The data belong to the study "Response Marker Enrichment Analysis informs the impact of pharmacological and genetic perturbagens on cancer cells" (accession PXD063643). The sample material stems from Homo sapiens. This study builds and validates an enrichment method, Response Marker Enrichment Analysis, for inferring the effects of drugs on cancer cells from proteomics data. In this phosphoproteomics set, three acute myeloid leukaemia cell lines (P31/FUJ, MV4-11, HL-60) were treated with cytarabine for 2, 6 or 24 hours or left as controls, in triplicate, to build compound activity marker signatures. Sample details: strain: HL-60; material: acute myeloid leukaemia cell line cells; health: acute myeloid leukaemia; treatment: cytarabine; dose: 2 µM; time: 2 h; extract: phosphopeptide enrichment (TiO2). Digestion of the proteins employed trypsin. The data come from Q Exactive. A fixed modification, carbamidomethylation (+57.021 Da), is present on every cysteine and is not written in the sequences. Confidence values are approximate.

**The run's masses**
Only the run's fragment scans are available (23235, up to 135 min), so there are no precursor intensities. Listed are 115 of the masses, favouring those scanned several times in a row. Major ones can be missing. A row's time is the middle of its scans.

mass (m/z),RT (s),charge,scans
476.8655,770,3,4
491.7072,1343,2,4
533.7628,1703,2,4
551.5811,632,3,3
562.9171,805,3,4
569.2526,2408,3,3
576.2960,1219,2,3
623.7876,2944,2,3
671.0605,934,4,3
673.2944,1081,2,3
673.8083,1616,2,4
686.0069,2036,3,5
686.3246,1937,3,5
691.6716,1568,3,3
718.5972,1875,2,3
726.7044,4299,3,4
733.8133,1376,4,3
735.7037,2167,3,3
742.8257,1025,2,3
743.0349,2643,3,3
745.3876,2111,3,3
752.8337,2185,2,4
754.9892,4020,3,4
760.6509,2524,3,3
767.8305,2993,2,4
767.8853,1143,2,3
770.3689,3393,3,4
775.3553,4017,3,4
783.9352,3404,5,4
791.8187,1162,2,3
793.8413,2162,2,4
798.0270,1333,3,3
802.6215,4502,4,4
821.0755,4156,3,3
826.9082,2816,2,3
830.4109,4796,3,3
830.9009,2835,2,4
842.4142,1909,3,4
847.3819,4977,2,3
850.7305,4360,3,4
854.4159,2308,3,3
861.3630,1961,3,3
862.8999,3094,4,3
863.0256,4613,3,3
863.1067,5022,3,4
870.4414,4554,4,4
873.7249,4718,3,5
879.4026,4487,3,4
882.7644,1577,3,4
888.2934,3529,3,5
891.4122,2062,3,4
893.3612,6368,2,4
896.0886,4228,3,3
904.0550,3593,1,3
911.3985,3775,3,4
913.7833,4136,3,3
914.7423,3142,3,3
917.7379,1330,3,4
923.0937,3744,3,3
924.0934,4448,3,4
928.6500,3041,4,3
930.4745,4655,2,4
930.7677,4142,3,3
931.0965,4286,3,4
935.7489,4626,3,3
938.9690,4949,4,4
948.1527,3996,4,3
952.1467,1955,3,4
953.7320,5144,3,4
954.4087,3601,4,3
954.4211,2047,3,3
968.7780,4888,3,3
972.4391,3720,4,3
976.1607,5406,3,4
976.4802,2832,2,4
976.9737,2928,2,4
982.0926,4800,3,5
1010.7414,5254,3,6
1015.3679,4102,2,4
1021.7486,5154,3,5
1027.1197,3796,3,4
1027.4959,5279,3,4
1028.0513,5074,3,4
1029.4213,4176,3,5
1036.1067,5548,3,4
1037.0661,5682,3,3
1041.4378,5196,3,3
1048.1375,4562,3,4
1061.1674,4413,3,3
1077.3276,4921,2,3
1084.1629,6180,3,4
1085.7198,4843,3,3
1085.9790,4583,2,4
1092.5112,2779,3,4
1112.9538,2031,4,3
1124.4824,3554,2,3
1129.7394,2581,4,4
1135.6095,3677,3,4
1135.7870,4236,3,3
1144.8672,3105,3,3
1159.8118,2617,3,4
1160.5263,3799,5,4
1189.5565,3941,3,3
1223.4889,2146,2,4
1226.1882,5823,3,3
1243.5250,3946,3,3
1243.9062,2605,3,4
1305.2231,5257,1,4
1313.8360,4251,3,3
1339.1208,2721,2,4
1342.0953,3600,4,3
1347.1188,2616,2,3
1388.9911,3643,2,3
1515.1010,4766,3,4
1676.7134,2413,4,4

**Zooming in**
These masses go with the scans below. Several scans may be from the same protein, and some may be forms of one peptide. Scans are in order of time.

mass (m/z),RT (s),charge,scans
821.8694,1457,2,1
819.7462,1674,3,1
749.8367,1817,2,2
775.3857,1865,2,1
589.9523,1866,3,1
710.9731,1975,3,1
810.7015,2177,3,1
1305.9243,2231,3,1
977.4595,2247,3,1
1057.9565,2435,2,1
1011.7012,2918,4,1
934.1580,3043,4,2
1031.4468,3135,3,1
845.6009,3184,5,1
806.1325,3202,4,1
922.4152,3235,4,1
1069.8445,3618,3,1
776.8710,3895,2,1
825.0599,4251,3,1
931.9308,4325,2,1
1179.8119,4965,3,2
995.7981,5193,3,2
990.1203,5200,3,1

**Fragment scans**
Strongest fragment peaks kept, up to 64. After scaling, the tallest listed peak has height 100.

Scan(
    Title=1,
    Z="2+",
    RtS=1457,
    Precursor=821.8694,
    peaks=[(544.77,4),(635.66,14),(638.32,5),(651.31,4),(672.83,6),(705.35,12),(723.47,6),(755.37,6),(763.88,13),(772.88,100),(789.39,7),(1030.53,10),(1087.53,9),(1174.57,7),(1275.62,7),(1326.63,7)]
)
Identified fragments: 705.35 (y6), 1030.53 (y9 +PLD), 1087.53 (y10 +G), 1174.57 (y11 +S), 1275.62 (y12 +T), 638.32 (y12 2+), 672.83 (y13-H3PO4 2+), 772.88 (parent-H3PO4 2+)
ID: SIS[+79.9663]TSGPLDKEDTGR
Match probability: 0.75
Lower-ranked matches: S[+79.9663]ISTSGPLDKEDTGR, probability 0.15
The fragments leave the site open.
Source protein: C-myc promoter-binding protein (DENND4A, Q7Z401)

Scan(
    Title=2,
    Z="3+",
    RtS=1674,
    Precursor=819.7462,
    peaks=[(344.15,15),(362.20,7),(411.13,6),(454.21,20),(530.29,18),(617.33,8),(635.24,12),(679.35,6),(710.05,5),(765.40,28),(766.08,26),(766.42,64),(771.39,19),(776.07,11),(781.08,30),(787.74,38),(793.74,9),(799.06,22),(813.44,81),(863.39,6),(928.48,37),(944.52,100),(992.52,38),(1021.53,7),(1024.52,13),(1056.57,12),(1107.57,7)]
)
Identified fragments: 362.20 (y3 +SQK), 530.29 (y5 +PA), 617.33 (y6 +S), 813.44 (y8 +PV), 928.48 (y9 +D), 1056.57 (y10 +K), 944.52 (y18-H3PO4 2+), 454.21 (b4-H2O), 1021.53 (b9-NH3), 1107.57 (b10-H3PO4)
ID: QSQQPMKPIS[+79.9663]PVKDPVSPASQK
Match probability: 0.90
Source protein: TP53-binding protein 1 (TP53BP1, Q12888)

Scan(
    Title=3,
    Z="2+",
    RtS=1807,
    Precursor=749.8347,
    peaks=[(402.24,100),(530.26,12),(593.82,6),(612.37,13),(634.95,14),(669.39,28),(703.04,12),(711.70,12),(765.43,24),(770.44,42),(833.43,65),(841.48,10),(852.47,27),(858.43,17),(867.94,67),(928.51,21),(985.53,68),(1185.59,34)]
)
Identified fragments: 402.24 (y4), 612.37 (y6 +PL), 669.39 (y7 +G), 770.44 (y8 +T), 841.48 (y9 +A), 928.51 (y10 +S), 985.53 (y11 +G), 1185.59 (y13-H3PO4)
ID: TNS[+79.9663]MGSATGPLPGTK
Match probability: 0.85
Lower-ranked matches: T[+79.9663]NSMGSATGPLPGTK, probability 0.15
The fragments leave the site open.
Source protein: Zinc finger protein 609 (ZNF609, O15014)

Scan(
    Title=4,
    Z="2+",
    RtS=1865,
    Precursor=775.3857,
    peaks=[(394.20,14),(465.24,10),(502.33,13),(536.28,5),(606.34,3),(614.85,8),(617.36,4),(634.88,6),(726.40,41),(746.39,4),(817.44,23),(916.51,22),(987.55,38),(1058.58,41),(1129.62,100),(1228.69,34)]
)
Identified fragments: 502.33 (y5), 617.36 (y6 +D), 746.39 (y7 +E), 817.44 (y8 +A), 916.51 (y9 +V), 987.55 (y10 +A), 1058.58 (y11 +A), 1129.62 (y12 +A), 1228.69 (y13 +V), 614.85 (y13 2+), 606.34 (y13-NH3 2+), 394.20 (b5-H3PO4), 465.24 (b6-H3PO4), 536.28 (b7-H3PO4), 726.40 (parent-H3PO4 2+)
ID: S[+79.9663]PGVAAAVAEDGGLKK
Match probability: 0.99
Source protein: DCN1-like protein 5 (DCUN1D5, Q9BTE7)

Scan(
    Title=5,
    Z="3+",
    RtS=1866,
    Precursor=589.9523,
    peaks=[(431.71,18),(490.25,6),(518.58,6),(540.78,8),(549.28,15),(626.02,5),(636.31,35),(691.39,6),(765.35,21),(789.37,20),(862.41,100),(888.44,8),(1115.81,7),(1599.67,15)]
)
Identified fragments: 549.28 (y4), 636.31 (y5 +S), 765.35 (y6 +E), 862.41 (y7 +P), 431.71 (y7 2+), 789.37 (b7-H2O), 888.44 (b8-H2O)
ID: ARS[+79.9663]LPTTVPESPNYR
Match probability: 0.65
Lower-ranked matches: ARSLPT[+79.9663]TVPESPNYR, probability 0.20
The fragments leave the site open.
Source protein: La-related protein 1 (LARP1, Q6PKG0)

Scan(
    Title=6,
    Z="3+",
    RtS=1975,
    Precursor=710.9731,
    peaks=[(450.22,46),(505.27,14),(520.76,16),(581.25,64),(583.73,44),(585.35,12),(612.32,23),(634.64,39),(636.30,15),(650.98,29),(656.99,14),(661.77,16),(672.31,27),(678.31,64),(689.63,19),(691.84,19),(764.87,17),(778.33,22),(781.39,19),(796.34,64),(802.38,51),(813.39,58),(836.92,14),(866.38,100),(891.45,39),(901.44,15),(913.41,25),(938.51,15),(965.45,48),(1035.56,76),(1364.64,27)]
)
Identified fragments: 866.38 (y7), 965.45 (y8 +V), 764.87 (y13 2+), 813.39 (y14 2+ +P), 583.73 (b10 2+), 661.77 (b12 2+ +VG), 802.38 (y7-CH4SO), 781.39 (y14-CH4SO 2+), 678.31 (parent-H3PO4 3+)
ID: HS[+79.9663]SNPPLESHVGWVM[+15.9949]DSR
Match probability: 0.60
Lower-ranked matches: HSS[+79.9663]NPPLESHVGWVM[+15.9949]DSR, probability 0.30
The fragments leave the site open.
Source protein: La-related protein 1 (LARP1, Q6PKG0)

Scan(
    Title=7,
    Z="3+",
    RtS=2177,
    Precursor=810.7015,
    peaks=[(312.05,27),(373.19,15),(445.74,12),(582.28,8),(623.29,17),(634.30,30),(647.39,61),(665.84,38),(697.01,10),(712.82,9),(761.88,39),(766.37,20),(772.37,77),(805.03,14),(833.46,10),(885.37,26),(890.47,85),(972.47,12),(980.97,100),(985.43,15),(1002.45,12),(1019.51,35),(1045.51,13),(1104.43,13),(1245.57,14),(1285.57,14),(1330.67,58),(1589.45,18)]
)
Identified fragments: 647.39 (y5), 833.46 (y7 +GE), 890.47 (y8 +G), 445.74 (y8 2+), 1019.51 (y9 +E), 1002.45 (b9), 1330.67 (y12-H3PO4), 665.84 (y12-H3PO4 2+), 980.97 (y18-H3PO4 2+), 582.28 (b5-H2O), 885.37 (b8-H2O), 985.43 (b9-NH3), 805.03 (parent-NH3 3+)
ID: QDKPMDTSVLS[+79.9663]EEGGEPFQKK
Match probability: 0.90
Source protein: TP53-binding protein 1 (TP53BP1, Q12888)

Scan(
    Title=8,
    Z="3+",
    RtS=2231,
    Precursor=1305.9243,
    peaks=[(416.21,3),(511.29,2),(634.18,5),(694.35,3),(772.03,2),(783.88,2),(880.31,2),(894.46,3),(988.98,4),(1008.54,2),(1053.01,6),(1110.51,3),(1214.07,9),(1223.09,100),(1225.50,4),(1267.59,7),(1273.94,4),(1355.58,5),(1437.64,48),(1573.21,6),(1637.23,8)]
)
Identified fragments: 694.35 (y7), 894.46 (y9 +LS), 1437.64 (y14), 1053.01 (y20 2+), 1110.51 (y21 2+ +D), 1223.09 (y23 2+ +PK), 416.21 (b5), 1214.07 (y23-H2O 2+), 511.29 (b6-H2O)
ID: SGSALLQS[+79.9663]QSSTEDPKDEPAELKPDSEDLSSQSSASK
Match probability: 0.15
Lower-ranked matches: SGSALLQSQS[+79.9663]STEDPKDEPAELKPDSEDLSSQSSASK, probability 0.15; SGSALLQSQSS[+79.9663]TEDPKDEPAELKPDSEDLSSQSSASK, probability 0.15; SGSALLQSQSST[+79.9663]EDPKDEPAELKPDSEDLSSQSSASK, probability 0.10
The fragments leave the site open.
Source protein: E3 ubiquitin-protein ligase BRE1A (RNF20, Q5VTR2), if the peptide is right

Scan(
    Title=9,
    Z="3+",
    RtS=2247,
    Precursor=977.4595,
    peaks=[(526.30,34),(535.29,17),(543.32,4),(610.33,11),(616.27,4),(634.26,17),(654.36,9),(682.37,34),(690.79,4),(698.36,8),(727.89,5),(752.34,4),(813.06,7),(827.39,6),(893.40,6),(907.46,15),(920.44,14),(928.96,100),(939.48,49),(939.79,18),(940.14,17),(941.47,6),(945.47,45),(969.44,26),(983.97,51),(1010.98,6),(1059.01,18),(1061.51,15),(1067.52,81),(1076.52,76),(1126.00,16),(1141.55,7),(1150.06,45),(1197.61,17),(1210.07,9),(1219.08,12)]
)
Identified fragments: 526.30 (y4), 698.36 (y6 +GD), 827.39 (y7 +E), 1197.61 (y10 +EKL), 727.89 (y12 2+ +EK), 920.44 (y23 3+), 535.29 (b5), 682.37 (b6 +F), 654.36 (y11-H2O 2+), 983.97 (y17-H3PO4 2+)
ID: GNLLHFPSS[+79.9663]QGEEEKEKLEGDHTIR
Match probability: 0.55
Lower-ranked matches: GNLLHFPS[+79.9663]SQGEEEKEKLEGDHTIR, probability 0.30
The fragments leave the site open.
Source protein: TP53-binding protein 1 (TP53BP1, Q12888)

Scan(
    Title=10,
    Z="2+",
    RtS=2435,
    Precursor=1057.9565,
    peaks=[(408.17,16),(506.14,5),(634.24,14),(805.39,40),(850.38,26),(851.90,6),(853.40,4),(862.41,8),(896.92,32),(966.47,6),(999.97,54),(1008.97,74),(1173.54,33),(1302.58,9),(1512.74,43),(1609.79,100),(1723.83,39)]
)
Identified fragments: 850.38 (y7), 1173.54 (y10 +SHV), 1302.58 (y11 +E), 1512.74 (y13 +PL), 1609.79 (y14 +P), 805.39 (y14 2+), 1723.83 (y15 +N), 862.41 (y15 2+), 506.14 (b4), 853.40 (y15-H2O 2+), 896.92 (y16-H3PO4 2+), 408.17 (b4-H3PO4), 1008.97 (parent-H3PO4 2+)
ID: HSS[+79.9663]NPPLESHVGWVMDSR
Match probability: 0.60
Lower-ranked matches: HS[+79.9663]SNPPLESHVGWVMDSR, probability 0.30
The fragments leave the site open.
Source protein: La-related protein 1 (LARP1, Q6PKG0)

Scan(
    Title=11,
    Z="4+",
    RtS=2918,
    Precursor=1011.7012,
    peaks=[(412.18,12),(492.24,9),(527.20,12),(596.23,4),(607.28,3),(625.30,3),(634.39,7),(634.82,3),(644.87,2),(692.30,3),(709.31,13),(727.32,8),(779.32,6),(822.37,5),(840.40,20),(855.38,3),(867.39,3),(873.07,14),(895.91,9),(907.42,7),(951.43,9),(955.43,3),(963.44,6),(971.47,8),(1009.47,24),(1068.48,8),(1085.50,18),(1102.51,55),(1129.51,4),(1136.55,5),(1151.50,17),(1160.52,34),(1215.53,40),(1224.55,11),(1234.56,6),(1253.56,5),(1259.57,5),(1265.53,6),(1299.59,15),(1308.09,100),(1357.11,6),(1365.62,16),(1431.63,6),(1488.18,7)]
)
Identified fragments: 492.24 (y4), 607.28 (y5 +D), 779.32 (y7 +GD), 907.42 (y8 +K), 1136.55 (y10 +KT), 1151.50 (y20 2+), 1357.11 (y24 2+), 1129.51 (y30 3+), 1299.59 (y35 3+), 1234.56 (y11-NH3), 895.91 (y16-H3PO4 2+), 1009.47 (y18-H3PO4 2+), 1102.51 (y20-H3PO4 2+), 1259.57 (y23-H3PO4 2+), 1308.09 (y24-H3PO4 2+), 412.18 (int(PAEN))
ID: FVPAENDSILMNPAQDGEVQLS[+79.9663]QNDDKTKGDDTDTR
Match probability: 0.75
Lower-ranked matches: FVPAENDSILMNPAQDGEVQLSQNDDKT[+79.9663]KGDDTDTR, probability 0.10
The fragments leave the site open.
Source protein: TP53-binding protein 1 (TP53BP1, Q12888)

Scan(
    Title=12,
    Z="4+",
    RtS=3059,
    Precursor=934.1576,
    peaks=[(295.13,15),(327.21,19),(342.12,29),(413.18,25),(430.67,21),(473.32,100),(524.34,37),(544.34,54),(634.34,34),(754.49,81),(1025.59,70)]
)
Identified fragments: 473.32 (y4), 544.34 (y5 +A), 754.49 (y7 +PI)
ID: YMAENPTAGVVQEEEEDNLEYDS[+79.9663]DGNPIAPTKK
Match probability: 0.30
Lower-ranked matches: YMAENPTAGVVQEEEEDNLEY[+79.9663]DSDGNPIAPTKK, probability 0.15; YMAENPT[+79.9663]AGVVQEEEEDNLEYDSDGNPIAPTKK, probability 0.10; Y[+79.9663]MAENPTAGVVQEEEEDNLEYDSDGNPIAPTKK, probability 0.05
The fragments leave the site open.
Source protein: ATP-dependent RNA helicase DDX42 (DDX42, Q86XP3), if the peptide is right

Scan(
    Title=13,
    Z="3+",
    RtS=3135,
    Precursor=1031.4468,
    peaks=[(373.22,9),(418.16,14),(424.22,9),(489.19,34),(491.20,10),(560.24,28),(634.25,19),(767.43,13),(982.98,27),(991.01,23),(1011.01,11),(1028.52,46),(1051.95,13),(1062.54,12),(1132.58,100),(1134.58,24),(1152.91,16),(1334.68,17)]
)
Identified fragments: no assignments
ID: unassigned

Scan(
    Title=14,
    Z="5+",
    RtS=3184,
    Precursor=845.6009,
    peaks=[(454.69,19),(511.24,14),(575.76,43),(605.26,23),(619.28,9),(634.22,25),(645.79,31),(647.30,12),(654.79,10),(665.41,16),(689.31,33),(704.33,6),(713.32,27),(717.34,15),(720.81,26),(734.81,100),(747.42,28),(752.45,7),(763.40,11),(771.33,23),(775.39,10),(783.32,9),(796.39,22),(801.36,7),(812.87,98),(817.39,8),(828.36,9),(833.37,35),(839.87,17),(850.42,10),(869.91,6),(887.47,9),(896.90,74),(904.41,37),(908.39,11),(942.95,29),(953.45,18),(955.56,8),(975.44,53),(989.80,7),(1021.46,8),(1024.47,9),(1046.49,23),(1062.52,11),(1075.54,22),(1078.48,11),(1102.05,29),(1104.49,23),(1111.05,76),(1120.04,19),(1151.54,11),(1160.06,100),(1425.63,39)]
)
Identified fragments: 763.40 (y6), 850.42 (y7 +S), 1160.06 (y20 2+), 771.33 (b7), 908.39 (b8 +H), 454.69 (b8 2+), 1021.46 (b9 +L), 511.24 (b9 2+), 575.76 (b10 2+ +E), 619.28 (b11 2+ +S), 654.79 (b12 2+ +A), 734.81 (b13 2+ +C), 839.87 (b15 2+ +PL), 896.90 (b16 2+ +N), 953.45 (b17 2+ +L), 989.80 (b27 3+), 665.41 (y6-H3PO4), 752.45 (y7-H3PO4), 1425.63 (y12-H2O), 1062.52 (y19-H3PO4 2+), 1111.05 (y20-H3PO4 2+), 1151.54 (y20-NH3 2+), 645.79 (b12-H2O 2+)
ID: DREGPTDHLESACPLNLPLQNNHTAADMYLSPVRS[+79.9663]PK
Match probability: 0.80
Lower-ranked matches: DREGPTDHLESACPLNLPLQNNHTAADMYLS[+79.9663]PVRSPK, probability 0.10
The fragments leave the site open.
Source protein: Retinoblastoma-associated protein (RB1, P06400)

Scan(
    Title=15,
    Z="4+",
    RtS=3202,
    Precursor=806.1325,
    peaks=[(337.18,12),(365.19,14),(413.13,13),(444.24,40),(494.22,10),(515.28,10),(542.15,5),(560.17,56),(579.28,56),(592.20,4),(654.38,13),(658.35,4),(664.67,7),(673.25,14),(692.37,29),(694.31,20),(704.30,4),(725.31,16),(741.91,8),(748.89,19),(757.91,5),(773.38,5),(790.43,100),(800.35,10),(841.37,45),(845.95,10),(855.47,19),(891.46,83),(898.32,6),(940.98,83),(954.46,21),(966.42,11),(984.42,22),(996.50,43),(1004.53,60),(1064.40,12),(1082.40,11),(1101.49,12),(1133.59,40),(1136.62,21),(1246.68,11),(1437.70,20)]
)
Identified fragments: 444.24 (y4), 654.38 (y6 +PL), 692.37 (y12 2+), 741.91 (y13 2+ +V), 790.43 (y14 2+ +P), 940.98 (y17 2+ +GDE), 898.32 (b7), 845.95 (y15-H2O 2+), 996.50 (y18-NH3 2+), 800.35 (b7-H3PO4), 1082.40 (b9-H2O)
ID: S[+79.9663]FSMHDLTTIQGDEPVGQRPYQPLPEAK
Match probability: 0.50
Lower-ranked matches: SFS[+79.9663]MHDLTTIQGDEPVGQRPYQPLPEAK, probability 0.35
The fragments leave the site open.
Source protein: Receptor expression-enhancing protein 3 (REEP3, Q6NUK4)

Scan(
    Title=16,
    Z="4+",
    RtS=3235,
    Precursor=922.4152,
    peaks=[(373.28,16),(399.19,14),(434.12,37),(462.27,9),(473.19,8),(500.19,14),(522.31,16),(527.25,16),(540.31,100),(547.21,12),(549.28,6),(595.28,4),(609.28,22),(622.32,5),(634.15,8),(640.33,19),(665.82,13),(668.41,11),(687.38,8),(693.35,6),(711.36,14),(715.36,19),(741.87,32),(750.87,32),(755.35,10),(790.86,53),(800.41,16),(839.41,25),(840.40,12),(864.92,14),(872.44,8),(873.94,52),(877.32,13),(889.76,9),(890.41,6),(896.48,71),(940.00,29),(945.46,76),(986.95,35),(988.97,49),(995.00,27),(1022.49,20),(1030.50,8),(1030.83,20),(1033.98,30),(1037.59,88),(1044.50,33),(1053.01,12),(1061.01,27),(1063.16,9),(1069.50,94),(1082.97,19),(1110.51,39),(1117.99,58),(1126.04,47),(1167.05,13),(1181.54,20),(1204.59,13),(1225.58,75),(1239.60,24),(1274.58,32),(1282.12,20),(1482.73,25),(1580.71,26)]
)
Identified fragments: no assignments
ID: unidentified

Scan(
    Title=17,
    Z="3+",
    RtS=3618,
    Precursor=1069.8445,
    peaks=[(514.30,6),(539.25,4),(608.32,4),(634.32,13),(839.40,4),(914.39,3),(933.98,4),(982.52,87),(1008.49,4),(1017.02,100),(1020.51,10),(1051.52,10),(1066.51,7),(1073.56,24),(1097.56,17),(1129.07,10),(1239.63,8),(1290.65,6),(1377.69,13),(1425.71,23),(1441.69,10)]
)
Identified fragments: 514.30 (y4), 982.52 (y8), 1097.56 (y9 +D), 1425.71 (y12 +SQI), 933.98 (y16 2+), 1008.49 (y17-H2O 2+), 1017.02 (y18-H3PO4 2+), 1073.56 (y19-H3PO4 2+), 1239.63 (y22-H3PO4 2+), 1441.69 (y26-H3PO4 2+)
ID: NLESSTGFQIPS[+79.9663]QELASQIDPQKDIEPR
Match probability: 0.85
Lower-ranked matches: NLESSTGFQIPSQELAS[+79.9663]QIDPQKDIEPR, probability 0.05
The fragments leave the site open.
Source protein: Zinc finger protein 281 (ZNF281, Q9Y2X9)

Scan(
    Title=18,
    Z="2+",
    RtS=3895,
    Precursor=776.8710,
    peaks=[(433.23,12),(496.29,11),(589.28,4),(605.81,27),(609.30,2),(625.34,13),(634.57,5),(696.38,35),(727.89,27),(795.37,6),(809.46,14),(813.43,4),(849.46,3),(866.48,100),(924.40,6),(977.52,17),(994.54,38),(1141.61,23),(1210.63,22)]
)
Identified fragments: 496.29 (y4), 625.34 (y5 +E), 696.38 (y6 +A), 809.46 (y7 +L), 866.48 (y8 +G), 994.54 (y9 +Q), 1141.61 (y10 +F), 849.46 (y8-NH3), 977.52 (y9-NH3), 1210.63 (y11-H3PO4), 605.81 (y11-H3PO4 2+), 589.28 (b5-H3PO4), 727.89 (parent-H3PO4 2+)
ID: MLS[+79.9663]FQGLAELAHR
Match probability: 0.99
Source protein: UDP-N-acetylglucosamine--peptide N-acetylglucosaminyltransferase 110 kDa subunit (OGT, O15294)

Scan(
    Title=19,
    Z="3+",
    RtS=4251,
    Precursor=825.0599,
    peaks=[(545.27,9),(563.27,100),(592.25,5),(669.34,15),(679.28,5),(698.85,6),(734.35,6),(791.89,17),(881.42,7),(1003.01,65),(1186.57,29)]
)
Identified fragments: 734.35 (y6), 881.42 (y7 +F), 1186.57 (y10 +PAH), 698.85 (y12 2+ +PL), 791.89 (y13 2+ +W), 1003.01 (y17 2+)
ID: TS[+79.9663]SLPPLDWPLPAHFGQCELK
Match probability: 0.35
Lower-ranked matches: T[+79.9663]SSLPPLDWPLPAHFGQCELK, probability 0.30; TSS[+79.9663]LPPLDWPLPAHFGQCELK, probability 0.25
The fragments leave the site open.
Source protein: Nuclear factor of activated T-cells, cytoplasmic 3 (NFATC3, Q12968)

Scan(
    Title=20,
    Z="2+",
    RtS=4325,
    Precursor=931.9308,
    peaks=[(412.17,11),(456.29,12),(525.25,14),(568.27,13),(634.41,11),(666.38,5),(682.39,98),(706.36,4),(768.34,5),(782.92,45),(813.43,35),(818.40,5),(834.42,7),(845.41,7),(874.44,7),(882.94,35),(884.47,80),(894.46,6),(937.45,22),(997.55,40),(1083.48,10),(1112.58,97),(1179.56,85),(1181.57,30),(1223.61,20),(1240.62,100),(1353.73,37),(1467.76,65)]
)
Identified fragments: 456.29 (y4), 682.39 (y6 +PE), 813.43 (y7 +M), 884.47 (y8 +A), 997.55 (y9 +I), 1112.58 (y10 +D), 1240.62 (y11 +Q), 1353.73 (y12 +L), 1467.76 (y13 +N), 782.92 (y14 2+ +P), 1223.61 (y11-NH3), 412.17 (b4-H3PO4), 525.25 (b5-H3PO4), 768.34 (b7-H3PO4), 1083.48 (b10-H3PO4), 882.94 (parent-H3PO4 2+)
ID: S[+79.9663]MPNLQDIAMPELAPR
Match probability: 0.99
Source protein: DENN domain-containing protein 3 (DENND3, A2RUS2)

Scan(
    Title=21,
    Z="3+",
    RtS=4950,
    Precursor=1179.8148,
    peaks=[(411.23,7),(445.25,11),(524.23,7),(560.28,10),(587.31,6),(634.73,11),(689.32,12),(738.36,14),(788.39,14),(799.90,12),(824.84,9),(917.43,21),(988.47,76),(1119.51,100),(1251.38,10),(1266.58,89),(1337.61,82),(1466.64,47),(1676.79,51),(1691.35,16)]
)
Identified fragments: 445.25 (y4), 560.28 (y5 +D), 689.32 (y6 +E), 788.39 (y7 +V), 917.43 (y8 +E), 988.47 (y9 +A), 1119.51 (y10 +M), 1266.58 (y11 +F), 1337.61 (y12 +A), 1466.64 (y13 +E), 1676.79 (y15 +PL), 524.23 (b4-NH3), 738.36 (b6-H3PO4), 411.23 (int(PLEA))
ID: QQFHS[+79.9663]KPVDS[+79.9663]DSDDDPLEAFMAEVEDQAAR
Match probability: 0.30
Lower-ranked matches: QQFHS[+79.9663]KPVDSDS[+79.9663]DDDPLEAFMAEVEDQAAR, probability 0.30; QQFHSKPVDS[+79.9663]DS[+79.9663]DDDPLEAFMAEVEDQAAR, probability 0.25
The fragments leave the site open.
Source protein: ATP-dependent RNA helicase DDX42 (DDX42, Q86XP3)

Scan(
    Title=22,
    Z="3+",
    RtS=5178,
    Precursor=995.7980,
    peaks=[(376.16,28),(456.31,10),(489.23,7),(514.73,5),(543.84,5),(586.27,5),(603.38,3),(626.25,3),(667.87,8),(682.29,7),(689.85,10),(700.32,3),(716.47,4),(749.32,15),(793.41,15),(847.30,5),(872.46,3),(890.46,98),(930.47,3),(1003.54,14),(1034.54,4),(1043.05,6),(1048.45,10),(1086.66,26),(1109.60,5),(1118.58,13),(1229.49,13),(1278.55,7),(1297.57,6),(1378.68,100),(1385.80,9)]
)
Identified fragments: 793.41 (y7), 890.46 (y8 +P), 1003.54 (y9 +L), 1118.58 (y10 +D), 1378.68 (y12 +PY), 689.85 (y12 2+), 847.30 (b7), 872.46 (y8-H2O), 749.32 (b7-H3PO4)
ID: FFAGS[+79.9663]QEPM[+15.9949]ATFPVPYDLPPELYGSK picked at isotope +1
Match probability: 0.60
Source protein: Tyrosyl-DNA phosphodiesterase 1 (TDP1, Q9NUW8), if the peptide is right

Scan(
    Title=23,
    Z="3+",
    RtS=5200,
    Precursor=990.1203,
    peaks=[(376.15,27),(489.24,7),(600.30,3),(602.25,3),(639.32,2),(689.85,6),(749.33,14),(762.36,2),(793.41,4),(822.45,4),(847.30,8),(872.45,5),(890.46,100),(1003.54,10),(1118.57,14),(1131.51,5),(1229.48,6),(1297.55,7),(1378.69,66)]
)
Identified fragments: 793.41 (y7), 890.46 (y8 +P), 1003.54 (y9 +L), 1118.57 (y10 +D), 1378.69 (y12 +PY), 689.85 (y12 2+), 847.30 (b7), 872.45 (y8-H2O), 749.33 (b7-H3PO4), 1229.48 (b11-H2O), 489.24 (int(PYDL))
ID: FFAGS[+79.9663]QEPMATFPVPYDLPPELYGSK
Match probability: 0.60
Source protein: Tyrosyl-DNA phosphodiesterase 1 (TDP1, Q9NUW8), if the peptide is right

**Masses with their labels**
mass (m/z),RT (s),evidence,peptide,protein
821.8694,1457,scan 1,SIS[+79.9663]TSGPLDKEDTGR (site uncertain),DENND4A
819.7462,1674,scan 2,QSQQPMKPIS[+79.9663]PVKDPVSPASQK,TP53BP1
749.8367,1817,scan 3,TNS[+79.9663]MGSATGPLPGTK (site uncertain),ZNF609
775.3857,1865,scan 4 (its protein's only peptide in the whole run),S[+79.9663]PGVAAAVAEDGGLKK,DCUN1D5 (rests on one peptide)
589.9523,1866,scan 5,ARS[+79.9663]LPTTVPESPNYR (site uncertain),LARP1
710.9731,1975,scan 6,HS[+79.9663]SNPPLESHVGWVM[+15.9949]DSR (site uncertain),LARP1
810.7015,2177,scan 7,QDKPMDTSVLS[+79.9663]EEGGEPFQKK,TP53BP1
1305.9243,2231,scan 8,SGSALLQS[+79.9663]QSSTEDPKDEPAELKPDSEDLSSQSSASK (only a guess),"RNF20, if the peptide is right"
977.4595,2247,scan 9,GNLLHFPSS[+79.9663]QGEEEKEKLEGDHTIR (site uncertain),TP53BP1
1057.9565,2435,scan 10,HSS[+79.9663]NPPLESHVGWVMDSR (site uncertain),LARP1
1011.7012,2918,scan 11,FVPAENDSILMNPAQDGEVQLS[+79.9663]QNDDKTKGDDTDTR (site uncertain),TP53BP1
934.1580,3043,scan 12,YMAENPTAGVVQEEEEDNLEYDS[+79.9663]DGNPIAPTKK (only a guess),"DDX42, if the peptide is right"
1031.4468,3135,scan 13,no label,-
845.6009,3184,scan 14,DREGPTDHLESACPLNLPLQNNHTAADMYLSPVRS[+79.9663]PK (site uncertain),RB1
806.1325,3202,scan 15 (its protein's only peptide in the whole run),S[+79.9663]FSMHDLTTIQGDEPVGQRPYQPLPEAK (site uncertain),REEP3 (rests on one peptide)
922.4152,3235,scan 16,no label,-
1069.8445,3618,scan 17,NLESSTGFQIPS[+79.9663]QELASQIDPQKDIEPR (site uncertain),ZNF281
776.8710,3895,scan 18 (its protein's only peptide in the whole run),MLS[+79.9663]FQGLAELAHR,OGT (rests on one peptide)
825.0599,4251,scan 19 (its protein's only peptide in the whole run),TS[+79.9663]SLPPLDWPLPAHFGQCELK (site uncertain),NFATC3 (rests on one peptide)
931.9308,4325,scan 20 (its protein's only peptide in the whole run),S[+79.9663]MPNLQDIAMPELAPR,DENND3 (rests on one peptide)
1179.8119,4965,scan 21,QQFHS[+79.9663]KPVDS[+79.9663]DSDDDPLEAFMAEVEDQAAR (site uncertain),DDX42
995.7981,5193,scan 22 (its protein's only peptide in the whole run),FFAGS[+79.9663]QEPM[+15.9949]ATFPVPYDLPPELYGSK picked at isotope +1 (uncertain),"TDP1, if the peptide is right (rests on one peptide)"
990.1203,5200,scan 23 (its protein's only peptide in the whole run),FFAGS[+79.9663]QEPMATFPVPYDLPPELYGSK (uncertain),"TDP1, if the peptide is right (rests on one peptide)"

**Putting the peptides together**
- Scans 2, 7, 9 and 11: 4 peptides of TP53-binding protein 1 (TP53BP1, Q12888). These scans cover residues 388-408, 559-594 and 1060-1106 of its 1972 residues.
- Scans 5, 6 and 10: 2 peptides of La-related protein 1 (LARP1, Q6PKG0). These scans cover residues 764-778 and 822-839 of its 1096 residues.